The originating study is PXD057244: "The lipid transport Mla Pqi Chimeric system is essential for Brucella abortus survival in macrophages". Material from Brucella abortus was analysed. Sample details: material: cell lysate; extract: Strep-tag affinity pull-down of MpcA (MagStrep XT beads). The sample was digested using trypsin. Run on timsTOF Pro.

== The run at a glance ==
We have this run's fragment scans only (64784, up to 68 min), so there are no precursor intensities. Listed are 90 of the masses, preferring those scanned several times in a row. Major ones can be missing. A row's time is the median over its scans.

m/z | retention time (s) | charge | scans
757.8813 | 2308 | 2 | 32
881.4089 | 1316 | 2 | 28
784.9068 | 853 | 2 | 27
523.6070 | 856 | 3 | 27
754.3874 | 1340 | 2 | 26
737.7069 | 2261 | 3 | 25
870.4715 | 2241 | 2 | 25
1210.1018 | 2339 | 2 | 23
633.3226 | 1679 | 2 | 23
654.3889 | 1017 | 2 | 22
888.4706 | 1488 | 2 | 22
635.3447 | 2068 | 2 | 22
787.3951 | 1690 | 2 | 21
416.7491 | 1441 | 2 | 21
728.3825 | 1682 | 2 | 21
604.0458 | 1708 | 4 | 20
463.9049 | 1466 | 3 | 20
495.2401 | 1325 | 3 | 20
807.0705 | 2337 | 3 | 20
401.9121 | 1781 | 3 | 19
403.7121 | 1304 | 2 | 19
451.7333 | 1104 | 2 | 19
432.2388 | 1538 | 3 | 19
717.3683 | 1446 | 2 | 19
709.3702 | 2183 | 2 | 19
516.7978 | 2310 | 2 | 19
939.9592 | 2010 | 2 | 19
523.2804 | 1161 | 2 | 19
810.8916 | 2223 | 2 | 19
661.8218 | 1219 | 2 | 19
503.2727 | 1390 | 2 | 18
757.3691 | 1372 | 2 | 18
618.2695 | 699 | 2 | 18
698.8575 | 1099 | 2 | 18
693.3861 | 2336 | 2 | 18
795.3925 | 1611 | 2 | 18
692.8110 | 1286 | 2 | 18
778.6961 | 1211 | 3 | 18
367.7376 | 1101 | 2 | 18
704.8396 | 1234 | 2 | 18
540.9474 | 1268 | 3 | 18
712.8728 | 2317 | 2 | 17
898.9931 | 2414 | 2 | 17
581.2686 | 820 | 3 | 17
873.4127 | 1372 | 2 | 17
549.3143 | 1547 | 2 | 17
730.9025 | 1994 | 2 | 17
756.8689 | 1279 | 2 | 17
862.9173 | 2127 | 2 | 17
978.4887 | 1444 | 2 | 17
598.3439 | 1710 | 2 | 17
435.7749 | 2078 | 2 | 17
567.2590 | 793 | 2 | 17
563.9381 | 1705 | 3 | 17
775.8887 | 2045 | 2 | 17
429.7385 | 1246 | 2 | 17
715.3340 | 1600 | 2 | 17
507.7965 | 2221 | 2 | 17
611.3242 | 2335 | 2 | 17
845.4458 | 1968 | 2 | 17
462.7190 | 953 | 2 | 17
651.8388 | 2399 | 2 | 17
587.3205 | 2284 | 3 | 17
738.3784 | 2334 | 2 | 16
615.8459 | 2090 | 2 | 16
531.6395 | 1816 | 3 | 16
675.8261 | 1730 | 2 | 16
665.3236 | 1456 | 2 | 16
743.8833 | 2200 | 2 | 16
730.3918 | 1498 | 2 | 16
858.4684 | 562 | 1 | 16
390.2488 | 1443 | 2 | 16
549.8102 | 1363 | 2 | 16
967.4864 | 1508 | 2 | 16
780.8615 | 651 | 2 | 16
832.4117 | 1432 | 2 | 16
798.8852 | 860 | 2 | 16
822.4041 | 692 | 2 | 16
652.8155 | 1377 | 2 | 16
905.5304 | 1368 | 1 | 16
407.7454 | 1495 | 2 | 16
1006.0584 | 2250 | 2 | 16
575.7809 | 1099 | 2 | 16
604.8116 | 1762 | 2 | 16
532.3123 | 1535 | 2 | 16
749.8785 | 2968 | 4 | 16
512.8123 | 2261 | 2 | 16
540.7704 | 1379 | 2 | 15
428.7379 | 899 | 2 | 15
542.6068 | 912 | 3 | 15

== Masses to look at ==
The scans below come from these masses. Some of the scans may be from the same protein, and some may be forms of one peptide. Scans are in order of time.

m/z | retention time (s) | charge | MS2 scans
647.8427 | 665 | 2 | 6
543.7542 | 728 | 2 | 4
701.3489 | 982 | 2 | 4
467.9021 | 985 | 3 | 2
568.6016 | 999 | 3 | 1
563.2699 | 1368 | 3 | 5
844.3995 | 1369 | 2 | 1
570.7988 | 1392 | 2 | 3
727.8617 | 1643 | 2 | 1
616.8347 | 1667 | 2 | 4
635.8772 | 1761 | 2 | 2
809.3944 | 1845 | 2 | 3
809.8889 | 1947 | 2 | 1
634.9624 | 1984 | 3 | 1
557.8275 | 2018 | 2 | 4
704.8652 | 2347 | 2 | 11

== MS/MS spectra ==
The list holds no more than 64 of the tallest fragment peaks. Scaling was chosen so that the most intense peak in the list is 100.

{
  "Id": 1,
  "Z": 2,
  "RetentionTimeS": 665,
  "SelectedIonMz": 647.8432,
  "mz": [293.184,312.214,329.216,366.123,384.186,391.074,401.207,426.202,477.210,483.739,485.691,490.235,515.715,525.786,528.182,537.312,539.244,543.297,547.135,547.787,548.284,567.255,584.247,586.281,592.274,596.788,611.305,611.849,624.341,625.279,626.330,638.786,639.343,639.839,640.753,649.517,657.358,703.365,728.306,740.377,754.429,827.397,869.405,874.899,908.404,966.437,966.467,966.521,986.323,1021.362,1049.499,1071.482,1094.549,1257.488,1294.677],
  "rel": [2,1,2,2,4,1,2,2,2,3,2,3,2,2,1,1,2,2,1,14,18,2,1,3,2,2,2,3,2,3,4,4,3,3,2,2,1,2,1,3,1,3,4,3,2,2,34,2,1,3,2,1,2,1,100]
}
Sequence: SIKPENPQPER
Match confidence: confident, 99%
Alternatives: none in contention
Protein: Amidophosphoribosyltransferase (purF, Q57ES1)
Fragment assignments:
m/z 329.216: b3
m/z 384.186: y3-NH3
m/z 401.207: y3
m/z 426.202: y7-H2O++
m/z 483.739: y8++
m/z 537.312: b5-H2O
m/z 547.787: y9++
m/z 548.284: y9++ isotope
m/z 626.330: y5
m/z 740.377: y6
m/z 869.405: y7
m/z 966.467: y8
m/z 1094.549: y9
m/z 1294.677: precursor

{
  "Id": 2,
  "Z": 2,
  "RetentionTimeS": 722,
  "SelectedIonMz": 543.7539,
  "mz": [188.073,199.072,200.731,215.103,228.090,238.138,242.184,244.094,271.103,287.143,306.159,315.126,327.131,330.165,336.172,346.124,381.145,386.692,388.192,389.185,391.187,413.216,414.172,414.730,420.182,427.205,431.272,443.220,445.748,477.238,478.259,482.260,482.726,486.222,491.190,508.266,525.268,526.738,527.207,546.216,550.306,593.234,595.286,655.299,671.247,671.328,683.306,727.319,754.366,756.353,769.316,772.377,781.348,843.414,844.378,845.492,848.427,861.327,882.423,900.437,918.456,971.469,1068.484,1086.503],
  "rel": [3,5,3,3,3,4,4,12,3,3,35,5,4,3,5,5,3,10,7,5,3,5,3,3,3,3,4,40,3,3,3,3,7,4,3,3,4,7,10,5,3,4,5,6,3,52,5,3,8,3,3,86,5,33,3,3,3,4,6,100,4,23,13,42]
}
Sequence: DAGATEVHMR
Match confidence: confident, 99%
Alternatives: none in contention
Protein: Amidophosphoribosyltransferase (purF, Q57ES1)
Fragment assignments:
m/z 244.094: b3
m/z 306.159: y2
m/z 315.126: b4
m/z 330.165: int(TEV)
m/z 336.172: y5++
m/z 386.692: y6++
m/z 443.220: y3
m/z 477.238: y9-H2O++
m/z 525.268: y4-NH3
m/z 527.207: b6-H2O
m/z 671.328: y5
m/z 754.366: y6-H2O
m/z 772.377: y6
m/z 781.348: b8
m/z 843.414: y7
m/z 882.423: y8-H2O
m/z 900.437: y8
m/z 971.469: y9
m/z 1086.503: precursor

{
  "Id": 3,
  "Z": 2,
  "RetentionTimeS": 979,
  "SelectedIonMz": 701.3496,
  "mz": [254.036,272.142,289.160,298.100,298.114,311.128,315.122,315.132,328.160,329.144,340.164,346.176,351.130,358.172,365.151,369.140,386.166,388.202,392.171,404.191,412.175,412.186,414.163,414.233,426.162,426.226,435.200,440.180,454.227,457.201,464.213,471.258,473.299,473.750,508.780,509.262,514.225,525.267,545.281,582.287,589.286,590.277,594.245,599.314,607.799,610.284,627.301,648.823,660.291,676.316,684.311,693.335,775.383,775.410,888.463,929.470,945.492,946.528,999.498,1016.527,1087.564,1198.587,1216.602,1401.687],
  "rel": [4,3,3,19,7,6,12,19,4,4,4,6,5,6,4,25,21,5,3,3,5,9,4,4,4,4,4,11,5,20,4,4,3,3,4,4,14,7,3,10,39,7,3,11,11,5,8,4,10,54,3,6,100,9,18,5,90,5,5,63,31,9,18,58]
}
Sequence: GQEAAGIVSYHNR
Match confidence: confident, 99%
Alternatives: none in contention
Protein: Amidophosphoribosyltransferase (purF, Q57ES1)
Fragment assignments:
m/z 289.160: y2
m/z 298.100: b3-NH3
m/z 315.132: b3
m/z 329.144: int(QEA)
m/z 358.172: a4
m/z 369.140: b4-NH3
m/z 386.166: b4
m/z 388.202: y6++
m/z 426.226: y3
m/z 440.180: b5-NH3
m/z 457.201: b5
m/z 514.225: b6
m/z 589.286: y4
m/z 599.314: a7
m/z 610.284: b7-NH3
m/z 627.301: b7
m/z 676.316: y5
m/z 775.383: y6
m/z 888.463: y7
m/z 945.492: y8
m/z 999.498: y9-NH3
m/z 1016.527: y9
m/z 1087.564: y10
m/z 1198.587: y11-H2O
m/z 1216.602: y11
m/z 1401.687: precursor

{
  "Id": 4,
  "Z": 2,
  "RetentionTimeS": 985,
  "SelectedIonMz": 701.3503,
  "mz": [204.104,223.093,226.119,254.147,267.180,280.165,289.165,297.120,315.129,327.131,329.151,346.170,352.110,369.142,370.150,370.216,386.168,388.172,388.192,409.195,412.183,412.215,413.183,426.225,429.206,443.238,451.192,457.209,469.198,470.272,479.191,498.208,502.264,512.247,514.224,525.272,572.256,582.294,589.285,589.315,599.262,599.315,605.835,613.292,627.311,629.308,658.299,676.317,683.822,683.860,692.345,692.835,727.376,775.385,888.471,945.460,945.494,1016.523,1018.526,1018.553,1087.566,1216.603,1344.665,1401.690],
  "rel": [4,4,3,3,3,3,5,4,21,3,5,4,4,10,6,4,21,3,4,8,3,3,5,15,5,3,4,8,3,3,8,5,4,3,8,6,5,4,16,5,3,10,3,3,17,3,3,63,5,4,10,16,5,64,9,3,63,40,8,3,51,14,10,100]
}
Same precursor as scan 3 and at about the same time. The peaks in common include scan 3's y5, y6, y6++, y7, y8, y9, y10 and y11.
Sequence: GQEAAGIVSYHNR
Match confidence: confident, 99%
Alternatives: none in contention
Protein: Amidophosphoribosyltransferase (purF, Q57ES1)
Fragment assignments:
m/z 289.165: y2
m/z 297.120: b3-H2O
m/z 315.129: b3
m/z 369.142: b4-NH3
m/z 386.168: b4
m/z 388.192: y6++
m/z 409.195: y3-NH3
m/z 426.225: y3
m/z 457.209: b5
m/z 514.224: b6
m/z 572.256: y4-NH3
m/z 589.285: y4
m/z 599.315: a7
m/z 627.311: b7
m/z 658.299: y5-H2O
m/z 676.317: y5
m/z 692.345: precursor-H2O++
m/z 692.835: precursor-NH3++
m/z 775.385: y6
m/z 888.471: y7
m/z 945.494: y8
m/z 1016.523: y9
m/z 1087.566: y10
m/z 1216.603: y11
m/z 1344.665: y12
m/z 1401.690: precursor

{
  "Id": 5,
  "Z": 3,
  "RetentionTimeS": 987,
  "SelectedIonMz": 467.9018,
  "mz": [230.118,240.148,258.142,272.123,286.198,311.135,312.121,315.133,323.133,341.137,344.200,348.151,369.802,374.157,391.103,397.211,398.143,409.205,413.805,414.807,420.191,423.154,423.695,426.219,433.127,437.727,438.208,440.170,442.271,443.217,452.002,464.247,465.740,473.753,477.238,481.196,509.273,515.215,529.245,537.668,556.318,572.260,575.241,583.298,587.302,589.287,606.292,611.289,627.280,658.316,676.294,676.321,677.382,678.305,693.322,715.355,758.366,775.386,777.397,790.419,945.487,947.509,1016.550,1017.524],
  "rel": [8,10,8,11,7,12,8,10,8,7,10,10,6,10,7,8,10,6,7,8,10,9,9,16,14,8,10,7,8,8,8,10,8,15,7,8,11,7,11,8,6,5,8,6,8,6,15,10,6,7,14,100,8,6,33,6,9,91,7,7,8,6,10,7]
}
Same neutral mass as scan 3, at another charge and at about the same time. Shared peaks include scan 3's b3, y3, y4, y5, y6 and y8.
Sequence: GQEAAGIVSYHNR
Match confidence: confident, 99%
Alternatives: none in contention
Protein: Amidophosphoribosyltransferase (purF, Q57ES1)
Fragment assignments:
m/z 272.123: int(EAA)
m/z 315.133: b3
m/z 426.219: y3
m/z 440.170: b5-NH3
m/z 464.247: y8-H2O++
m/z 572.260: y4-NH3
m/z 589.287: y4
m/z 658.316: y5-H2O
m/z 676.321: y5
m/z 758.366: y6-NH3
m/z 775.386: y6
m/z 945.487: y8

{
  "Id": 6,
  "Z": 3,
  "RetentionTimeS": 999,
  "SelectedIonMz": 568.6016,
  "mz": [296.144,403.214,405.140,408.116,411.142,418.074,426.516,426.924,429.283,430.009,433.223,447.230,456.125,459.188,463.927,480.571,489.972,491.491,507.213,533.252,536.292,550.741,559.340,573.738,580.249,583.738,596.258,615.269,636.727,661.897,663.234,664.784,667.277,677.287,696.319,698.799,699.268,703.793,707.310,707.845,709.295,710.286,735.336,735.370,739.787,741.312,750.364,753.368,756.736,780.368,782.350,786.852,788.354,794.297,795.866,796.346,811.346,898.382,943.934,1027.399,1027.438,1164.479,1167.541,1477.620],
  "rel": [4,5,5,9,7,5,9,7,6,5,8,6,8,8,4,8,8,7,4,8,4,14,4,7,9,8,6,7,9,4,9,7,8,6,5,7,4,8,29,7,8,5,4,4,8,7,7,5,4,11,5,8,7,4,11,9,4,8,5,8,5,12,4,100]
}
Sequence: LLANQHESLESM[Oxidation]C[Carbamidomethyl]R
Match confidence: confident, 99%
Alternatives: none in contention
Protein: Amidophosphoribosyltransferase (purF, Q57ES1)
Fragment assignments:
m/z 447.230: b8++
m/z 573.738: y9-H2O++
m/z 703.793: y11++
m/z 786.852: y13-H2O++
m/z 795.866: y13++
m/z 811.346: y6
m/z 898.382: y7
m/z 1164.479: y9
m/z 1477.620: y12

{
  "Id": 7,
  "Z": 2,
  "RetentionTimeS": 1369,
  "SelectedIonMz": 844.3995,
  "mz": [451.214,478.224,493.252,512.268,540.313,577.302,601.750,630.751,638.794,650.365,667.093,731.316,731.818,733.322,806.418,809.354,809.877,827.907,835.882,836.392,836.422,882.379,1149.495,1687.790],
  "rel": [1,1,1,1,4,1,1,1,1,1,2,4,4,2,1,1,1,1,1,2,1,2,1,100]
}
Sequence: LLANQHESLESMC[Carbamidomethyl]R
Match confidence: tentative, 60%
Alternatives: something else [tentative, 40%]
Protein: Amidophosphoribosyltransferase (purF, Q57ES1), if the peptide is right
Fragment assignments:
m/z 540.313: b5
m/z 731.316: y12++
m/z 731.818: y12++ isotope
m/z 806.418: b7
m/z 835.882: precursor-NH3++
m/z 882.379: y7
m/z 1687.790: precursor

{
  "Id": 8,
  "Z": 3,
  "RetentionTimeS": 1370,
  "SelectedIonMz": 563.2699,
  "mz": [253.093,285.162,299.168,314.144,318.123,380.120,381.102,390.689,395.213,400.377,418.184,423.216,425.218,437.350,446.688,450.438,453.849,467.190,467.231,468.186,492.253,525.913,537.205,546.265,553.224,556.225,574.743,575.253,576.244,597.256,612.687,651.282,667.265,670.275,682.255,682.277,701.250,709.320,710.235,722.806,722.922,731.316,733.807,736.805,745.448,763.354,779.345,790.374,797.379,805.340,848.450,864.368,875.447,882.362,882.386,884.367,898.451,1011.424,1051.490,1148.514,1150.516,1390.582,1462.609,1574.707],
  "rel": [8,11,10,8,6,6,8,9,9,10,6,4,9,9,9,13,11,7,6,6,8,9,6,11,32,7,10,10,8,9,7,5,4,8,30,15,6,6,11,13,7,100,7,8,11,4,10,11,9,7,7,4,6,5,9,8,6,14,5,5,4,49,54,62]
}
Sequence: LLANQHESLESMC[Carbamidomethyl]R
Match confidence: confident, 99%
Alternatives: none in contention
Protein: Amidophosphoribosyltransferase (purF, Q57ES1)
Fragment assignments:
m/z 314.144: int(ANQ)
m/z 318.123: y2-NH3
m/z 553.224: y4
m/z 574.743: y9++
m/z 682.255: y5
m/z 722.806: y12-NH3++
m/z 731.316: y12++
m/z 779.345: y13-NH3++
m/z 864.368: y7-H2O
m/z 875.447: b8-H2O
m/z 882.386: y7
m/z 1011.424: y8
m/z 1390.582: y11
m/z 1574.707: y13

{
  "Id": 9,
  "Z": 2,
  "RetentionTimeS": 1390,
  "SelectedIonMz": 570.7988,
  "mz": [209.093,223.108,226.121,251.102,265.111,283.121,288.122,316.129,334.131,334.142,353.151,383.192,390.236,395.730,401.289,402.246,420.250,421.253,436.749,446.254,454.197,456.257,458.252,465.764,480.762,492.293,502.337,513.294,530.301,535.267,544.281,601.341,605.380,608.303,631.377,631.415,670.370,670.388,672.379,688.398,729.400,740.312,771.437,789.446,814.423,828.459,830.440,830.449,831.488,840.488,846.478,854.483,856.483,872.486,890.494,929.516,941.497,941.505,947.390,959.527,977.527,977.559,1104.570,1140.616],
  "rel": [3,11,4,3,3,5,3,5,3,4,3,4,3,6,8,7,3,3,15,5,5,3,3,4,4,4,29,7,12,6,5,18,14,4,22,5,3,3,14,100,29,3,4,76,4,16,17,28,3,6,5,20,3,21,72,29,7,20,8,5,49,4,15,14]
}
Sequence: YSTTGETILR
Match confidence: confident, 99%
Alternatives: none in contention
Protein: Amidophosphoribosyltransferase (purF, Q57ES1)
Fragment assignments:
m/z 223.108: a2
m/z 251.102: b2
m/z 334.142: b3-H2O
m/z 401.289: y3
m/z 436.749: y8-H2O++
m/z 502.337: y4
m/z 631.377: y5
m/z 670.388: y6-H2O
m/z 688.398: y6
m/z 740.312: b7
m/z 771.437: y7-H2O
m/z 789.446: y7
m/z 872.486: y8-H2O
m/z 890.494: y8
m/z 977.527: y9
Looks chimeric with: VIVTGAAQGIGR/2 at m/z 571.34, with y4 402.246, y5 530.301, y6 601.341, y7 672.379, y8 729.400, y9 830.449, y10 929.516

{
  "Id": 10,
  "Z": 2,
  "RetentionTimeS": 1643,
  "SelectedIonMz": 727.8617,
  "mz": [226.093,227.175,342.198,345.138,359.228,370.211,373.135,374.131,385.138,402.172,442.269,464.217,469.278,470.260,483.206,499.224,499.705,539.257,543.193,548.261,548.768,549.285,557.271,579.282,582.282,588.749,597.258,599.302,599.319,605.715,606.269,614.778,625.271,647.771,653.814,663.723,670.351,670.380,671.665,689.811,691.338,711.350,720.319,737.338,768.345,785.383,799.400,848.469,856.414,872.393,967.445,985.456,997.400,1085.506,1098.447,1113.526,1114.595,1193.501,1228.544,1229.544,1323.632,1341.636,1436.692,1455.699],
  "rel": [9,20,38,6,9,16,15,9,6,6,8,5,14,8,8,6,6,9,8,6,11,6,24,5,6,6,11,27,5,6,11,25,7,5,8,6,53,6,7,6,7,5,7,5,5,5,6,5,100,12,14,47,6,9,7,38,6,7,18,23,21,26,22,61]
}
Sequence: LLDQEGESNVHTL
Match confidence: confident, 99%
Alternatives: none in contention
Protein: Amidophosphoribosyltransferase (purF, Q57ES1)
Fragment assignments:
m/z 227.175: b2
m/z 342.198: b3
m/z 370.211: y3
m/z 373.135: int(DQE)
m/z 442.269: a4
m/z 469.278: y4
m/z 470.260: b4
m/z 548.261: y10-H2O++
m/z 557.271: y10++
m/z 582.282: b5-NH3
m/z 599.302: b5
m/z 606.269: y11-NH3++
m/z 614.778: y11++
m/z 670.351: y6
m/z 768.345: b7-NH3
m/z 785.383: b7
m/z 799.400: y7
m/z 856.414: y8
m/z 872.393: b8
m/z 967.445: y9-H2O
m/z 985.456: y9
m/z 1085.506: b10
m/z 1113.526: y10
m/z 1228.544: y11
m/z 1229.544: y11 isotope
m/z 1323.632: b12
m/z 1341.636: y12

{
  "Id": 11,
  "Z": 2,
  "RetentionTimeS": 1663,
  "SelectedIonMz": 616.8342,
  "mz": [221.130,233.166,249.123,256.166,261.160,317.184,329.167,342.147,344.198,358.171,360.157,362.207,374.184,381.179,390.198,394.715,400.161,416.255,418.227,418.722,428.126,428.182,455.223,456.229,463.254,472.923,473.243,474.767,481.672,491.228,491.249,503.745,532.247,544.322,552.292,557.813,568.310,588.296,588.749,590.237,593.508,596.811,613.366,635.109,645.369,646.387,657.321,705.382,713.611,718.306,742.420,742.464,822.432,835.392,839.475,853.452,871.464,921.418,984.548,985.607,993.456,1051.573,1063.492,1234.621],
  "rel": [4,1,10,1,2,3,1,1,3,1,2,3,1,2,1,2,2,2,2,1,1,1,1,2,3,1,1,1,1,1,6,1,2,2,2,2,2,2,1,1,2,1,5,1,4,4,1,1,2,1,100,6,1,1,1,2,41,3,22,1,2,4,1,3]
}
Sequence: TFIEPTQQIR
Match confidence: confident, 99%
Alternatives: none in contention
Protein: Amidophosphoribosyltransferase (purF, Q57ES1)
Fragment assignments:
m/z 221.130: a2
m/z 233.166: int(FI-CO)
m/z 249.123: b2
m/z 261.160: int(FI)
m/z 344.198: b3-H2O
m/z 358.171: int(TQQ)
m/z 362.207: b3
m/z 455.223: int(PTQQ)
m/z 463.254: a4
m/z 473.243: b4-H2O
m/z 491.249: b4
m/z 544.322: y4
m/z 568.310: int(PTQQI)
m/z 645.369: y5
m/z 742.420: y6
m/z 853.452: y7-H2O
m/z 871.464: y7
m/z 984.548: y8

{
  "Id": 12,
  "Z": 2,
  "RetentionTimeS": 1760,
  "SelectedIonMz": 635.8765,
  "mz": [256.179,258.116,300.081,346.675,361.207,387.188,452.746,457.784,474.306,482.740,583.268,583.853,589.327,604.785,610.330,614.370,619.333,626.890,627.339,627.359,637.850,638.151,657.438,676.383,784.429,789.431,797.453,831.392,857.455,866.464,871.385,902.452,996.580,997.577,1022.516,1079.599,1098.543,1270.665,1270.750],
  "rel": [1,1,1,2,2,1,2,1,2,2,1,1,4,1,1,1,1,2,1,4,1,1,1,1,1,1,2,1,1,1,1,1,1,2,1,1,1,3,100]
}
Sequence: RVVLVDDSIVR
Match confidence: fairly confident, 90%
Alternatives: none in contention
Protein: Amidophosphoribosyltransferase (purF, Q57ES1)
Fragment assignments:
m/z 256.179: b2
m/z 474.306: y4
m/z 589.327: y5
m/z 627.359: precursor-NH3++
m/z 797.453: b7
m/z 866.464: b8-H2O
m/z 997.577: b9
m/z 1079.599: b10-NH3
m/z 1270.750: precursor

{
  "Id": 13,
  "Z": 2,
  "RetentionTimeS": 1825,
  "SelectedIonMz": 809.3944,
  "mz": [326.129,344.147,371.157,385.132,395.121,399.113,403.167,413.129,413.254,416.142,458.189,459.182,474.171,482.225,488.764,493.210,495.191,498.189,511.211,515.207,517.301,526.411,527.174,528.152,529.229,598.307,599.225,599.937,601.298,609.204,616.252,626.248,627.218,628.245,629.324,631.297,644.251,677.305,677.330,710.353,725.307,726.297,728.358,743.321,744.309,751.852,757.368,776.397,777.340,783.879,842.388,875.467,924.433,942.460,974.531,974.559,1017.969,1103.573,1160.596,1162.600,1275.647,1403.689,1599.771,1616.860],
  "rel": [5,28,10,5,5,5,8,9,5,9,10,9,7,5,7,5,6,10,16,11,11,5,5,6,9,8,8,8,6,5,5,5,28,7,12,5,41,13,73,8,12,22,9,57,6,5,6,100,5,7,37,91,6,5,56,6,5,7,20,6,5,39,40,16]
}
Sequence: DVENGEVVVC[Carbamidomethyl]EIQK
Match confidence: confident, 99%
Alternatives: none in contention
Protein: Amidophosphoribosyltransferase (purF, Q57ES1)
Fragment assignments:
m/z 326.129: b3-H2O
m/z 344.147: b3
m/z 403.167: int(C[Carbamidomethyl]EI)
m/z 458.189: b4
m/z 498.189: b5-NH3
m/z 515.207: b5
m/z 517.301: y4
m/z 626.248: b6-H2O
m/z 627.218: b6-NH3
m/z 644.251: b6
m/z 677.330: y5
m/z 725.307: b7-H2O
m/z 726.297: b7-NH3
m/z 743.321: b7
m/z 776.397: y6
m/z 842.388: b8
m/z 875.467: y7
m/z 924.433: b9-NH3
m/z 974.531: y8
m/z 1103.573: y9
m/z 1160.596: y10
m/z 1403.689: y12

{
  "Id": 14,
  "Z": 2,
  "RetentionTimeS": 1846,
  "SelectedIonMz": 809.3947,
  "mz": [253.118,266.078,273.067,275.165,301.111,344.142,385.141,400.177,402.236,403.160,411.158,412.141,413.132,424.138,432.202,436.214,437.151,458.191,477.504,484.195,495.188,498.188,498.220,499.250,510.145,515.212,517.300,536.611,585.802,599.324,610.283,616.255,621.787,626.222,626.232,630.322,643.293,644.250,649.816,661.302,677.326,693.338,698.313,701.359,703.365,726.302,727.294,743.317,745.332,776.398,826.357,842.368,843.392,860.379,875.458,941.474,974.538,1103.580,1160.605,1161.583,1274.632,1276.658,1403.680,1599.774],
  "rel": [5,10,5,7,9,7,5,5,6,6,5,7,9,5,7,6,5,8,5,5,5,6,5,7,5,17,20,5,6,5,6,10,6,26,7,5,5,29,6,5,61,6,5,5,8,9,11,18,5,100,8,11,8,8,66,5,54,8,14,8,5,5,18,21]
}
The same precursor as scan 13 and at about the same time. Shared peaks include that scan's y4, y5, y6, y7, y8, y9, y10 and y12.
Sequence: DVENGEVVVC[Carbamidomethyl]EIQK
Match confidence: confident, 99%
Alternatives: none in contention
Protein: Amidophosphoribosyltransferase (purF, Q57ES1)
Fragment assignments:
m/z 344.142: b3
m/z 458.191: b4
m/z 498.188: b5-NH3
m/z 515.212: b5
m/z 517.300: y4
m/z 616.255: a6
m/z 626.232: b6-H2O
m/z 644.250: b6
m/z 677.326: y5
m/z 693.338: y12-H2O++
m/z 726.302: b7-NH3
m/z 743.317: b7
m/z 776.398: y6
m/z 875.458: y7
m/z 941.474: b9
m/z 974.538: y8
m/z 1103.580: y9
m/z 1160.605: y10
m/z 1274.632: y11
m/z 1403.680: y12

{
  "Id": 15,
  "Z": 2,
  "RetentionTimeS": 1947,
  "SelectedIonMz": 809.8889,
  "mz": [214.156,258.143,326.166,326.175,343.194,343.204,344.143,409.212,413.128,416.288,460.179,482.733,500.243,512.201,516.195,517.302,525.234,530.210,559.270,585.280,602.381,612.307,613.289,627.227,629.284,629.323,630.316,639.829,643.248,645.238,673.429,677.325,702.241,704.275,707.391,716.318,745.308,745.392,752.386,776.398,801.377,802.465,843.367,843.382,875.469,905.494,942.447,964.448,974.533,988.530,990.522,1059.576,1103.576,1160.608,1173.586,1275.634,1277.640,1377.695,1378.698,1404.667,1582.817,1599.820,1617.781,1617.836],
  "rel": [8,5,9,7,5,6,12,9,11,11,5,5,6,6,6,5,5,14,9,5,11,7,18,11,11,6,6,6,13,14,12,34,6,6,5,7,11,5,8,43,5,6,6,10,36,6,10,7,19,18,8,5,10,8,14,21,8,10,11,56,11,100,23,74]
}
Relative to scan 14, the neutral mass is about 0.99 Da heavier. Recurring here: that scan's b3, y4, y5, y6, y7, y8, y9 and y10. Shifted by that mass: that scan's b5 to 516.195, b6 to 645.238, b9 to 942.447, y11 to 1275.634, y12 to 1404.667.
Sequence: DVEN[Deamidated]GEVVVC[Carbamidomethyl]EIQK
Match confidence: confident, 99%
Alternatives: none in contention
Protein: Amidophosphoribosyltransferase (purF, Q57ES1)
Fragment assignments:
m/z 258.143: y2-NH3
m/z 344.143: b3
m/z 516.195: b5
m/z 517.302: y4
m/z 627.227: b6-H2O
m/z 629.323: y11-H2O++
m/z 645.238: b6
m/z 677.325: y5
m/z 752.386: y13++
m/z 776.398: y6
m/z 801.377: precursor-NH3++
m/z 843.367: b8
m/z 875.469: y7
m/z 942.447: b9
m/z 974.533: y8
m/z 1103.576: y9
m/z 1160.608: y10
m/z 1275.634: y11
m/z 1404.667: y12

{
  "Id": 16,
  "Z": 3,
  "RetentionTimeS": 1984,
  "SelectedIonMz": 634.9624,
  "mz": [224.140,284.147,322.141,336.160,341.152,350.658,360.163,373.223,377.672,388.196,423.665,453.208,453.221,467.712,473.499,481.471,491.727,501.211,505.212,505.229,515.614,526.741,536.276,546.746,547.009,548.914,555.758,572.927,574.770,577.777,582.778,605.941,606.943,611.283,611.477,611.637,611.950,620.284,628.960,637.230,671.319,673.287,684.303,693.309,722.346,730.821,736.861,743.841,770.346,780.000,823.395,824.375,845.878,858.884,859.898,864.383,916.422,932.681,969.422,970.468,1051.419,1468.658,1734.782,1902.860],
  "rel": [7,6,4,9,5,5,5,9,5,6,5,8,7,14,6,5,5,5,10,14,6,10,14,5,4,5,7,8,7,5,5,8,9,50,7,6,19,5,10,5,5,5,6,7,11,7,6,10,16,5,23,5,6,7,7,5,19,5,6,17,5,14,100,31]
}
Sequence: APTFTDHYFTGEYPTR
Match confidence: confident, 99%
Alternatives: none in contention
Protein: Amidophosphoribosyltransferase (purF, Q57ES1)
Fragment assignments:
m/z 373.223: y3
m/z 501.211: int(FTDH)
m/z 536.276: y4
m/z 611.283: y15+++
m/z 628.960: precursor-H2O+++
m/z 684.303: b12++
m/z 693.309: y11++
m/z 722.346: y6
m/z 743.841: y12++
m/z 770.346: b7
m/z 823.395: y7
m/z 858.884: y14-H2O++
m/z 916.422: y15++
m/z 970.468: y8
m/z 1468.658: y12-H2O
m/z 1734.782: y14
m/z 1902.860: precursor

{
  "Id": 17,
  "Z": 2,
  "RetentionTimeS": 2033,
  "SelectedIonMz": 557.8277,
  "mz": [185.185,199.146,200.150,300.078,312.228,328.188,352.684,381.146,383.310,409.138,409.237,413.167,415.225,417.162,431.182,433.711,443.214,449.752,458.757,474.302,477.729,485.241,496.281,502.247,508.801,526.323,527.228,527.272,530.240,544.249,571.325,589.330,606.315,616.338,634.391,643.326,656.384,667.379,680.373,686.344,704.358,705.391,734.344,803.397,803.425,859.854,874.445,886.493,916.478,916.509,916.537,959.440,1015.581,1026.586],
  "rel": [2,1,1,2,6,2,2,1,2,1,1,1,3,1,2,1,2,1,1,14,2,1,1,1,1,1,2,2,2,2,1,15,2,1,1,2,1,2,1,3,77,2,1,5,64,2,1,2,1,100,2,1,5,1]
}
Sequence: VVLVDDSIVR
Match confidence: confident, 99%
Alternatives: none in contention
Protein: Amidophosphoribosyltransferase (purF, Q57ES1)
Fragment assignments:
m/z 199.146: b2
m/z 312.228: b3
m/z 328.188: int(LVD)
m/z 352.684: y6++
m/z 417.162: int(VDDS)
m/z 443.214: int(LVDD)
m/z 449.752: y8-H2O++
m/z 458.757: y8++
m/z 474.302: y4
m/z 526.323: b5
m/z 571.325: y5-H2O
m/z 589.330: y5
m/z 686.344: y6-H2O
m/z 704.358: y6
m/z 803.425: y7
m/z 916.509: y8
m/z 1015.581: y9

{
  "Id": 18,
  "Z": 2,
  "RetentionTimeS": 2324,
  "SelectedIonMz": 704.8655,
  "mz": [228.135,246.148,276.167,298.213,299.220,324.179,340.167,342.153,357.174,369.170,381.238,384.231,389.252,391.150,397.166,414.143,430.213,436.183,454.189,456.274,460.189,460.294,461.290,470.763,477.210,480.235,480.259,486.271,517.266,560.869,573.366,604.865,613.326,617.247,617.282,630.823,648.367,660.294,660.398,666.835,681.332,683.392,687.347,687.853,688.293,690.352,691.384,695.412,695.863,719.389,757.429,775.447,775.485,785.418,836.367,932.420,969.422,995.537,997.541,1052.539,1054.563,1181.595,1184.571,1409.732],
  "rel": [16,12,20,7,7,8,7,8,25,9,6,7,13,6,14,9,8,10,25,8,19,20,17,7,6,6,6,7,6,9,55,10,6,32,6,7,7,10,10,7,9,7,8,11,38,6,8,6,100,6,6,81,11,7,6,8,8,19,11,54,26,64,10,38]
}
Sequence: QVEGGYAMLALTR
Match confidence: confident, 99%
Alternatives: none in contention
Protein: Amidophosphoribosyltransferase (purF, Q57ES1)
Fragment assignments:
m/z 228.135: b2
m/z 276.167: y2
m/z 298.213: int(LAL)
m/z 357.174: b3
m/z 389.252: y3
m/z 397.166: b4-NH3
m/z 454.189: b5-NH3
m/z 460.294: y4
m/z 573.366: y5
m/z 617.247: b6-NH3
m/z 688.293: b7-NH3
m/z 695.863: precursor-H2O++
m/z 757.429: y7-H2O
m/z 775.447: y7
m/z 836.367: b8
m/z 932.420: b9-NH3
m/z 995.537: y9
m/z 1052.539: y10
m/z 1181.595: y11

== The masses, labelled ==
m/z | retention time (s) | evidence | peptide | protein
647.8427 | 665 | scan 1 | SIKPENPQPER | purF
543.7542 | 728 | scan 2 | DAGATEVHMR | purF
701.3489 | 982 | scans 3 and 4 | GQEAAGIVSYHNR | purF
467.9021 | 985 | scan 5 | GQEAAGIVSYHNR | purF
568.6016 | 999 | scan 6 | LLANQHESLESM[Oxidation]C[Carbamidomethyl]R | purF
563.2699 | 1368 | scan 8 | LLANQHESLESMC[Carbamidomethyl]R | purF
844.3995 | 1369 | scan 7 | LLANQHESLESMC[Carbamidomethyl]R (uncertain) | purF, if the peptide is right
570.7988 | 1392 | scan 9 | YSTTGETILR | purF
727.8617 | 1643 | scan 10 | LLDQEGESNVHTL | purF
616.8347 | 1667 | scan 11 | TFIEPTQQIR | purF
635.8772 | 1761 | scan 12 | RVVLVDDSIVR | purF
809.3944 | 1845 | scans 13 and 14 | DVENGEVVVC[Carbamidomethyl]EIQK | purF
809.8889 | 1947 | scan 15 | DVEN[Deamidated]GEVVVC[Carbamidomethyl]EIQK | purF
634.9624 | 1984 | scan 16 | APTFTDHYFTGEYPTR | purF
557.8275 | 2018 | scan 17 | VVLVDDSIVR | purF
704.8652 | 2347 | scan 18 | QVEGGYAMLALTR | purF

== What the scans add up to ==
- Scans 1, 2, 3, 4, 5, 6, 8, 9, 10, 11, 12, 13, 14, 15, 16, 17 and 18: 12 peptides of Amidophosphoribosyltransferase (purF, Q57ES1). These scans cover residues 37-49, 84-93, 163-175, 218-231, 239-249, 327-336, 355-365, 378-387, 409-422 and 450-478 of its 485 residues. Scan 7 may belong here too.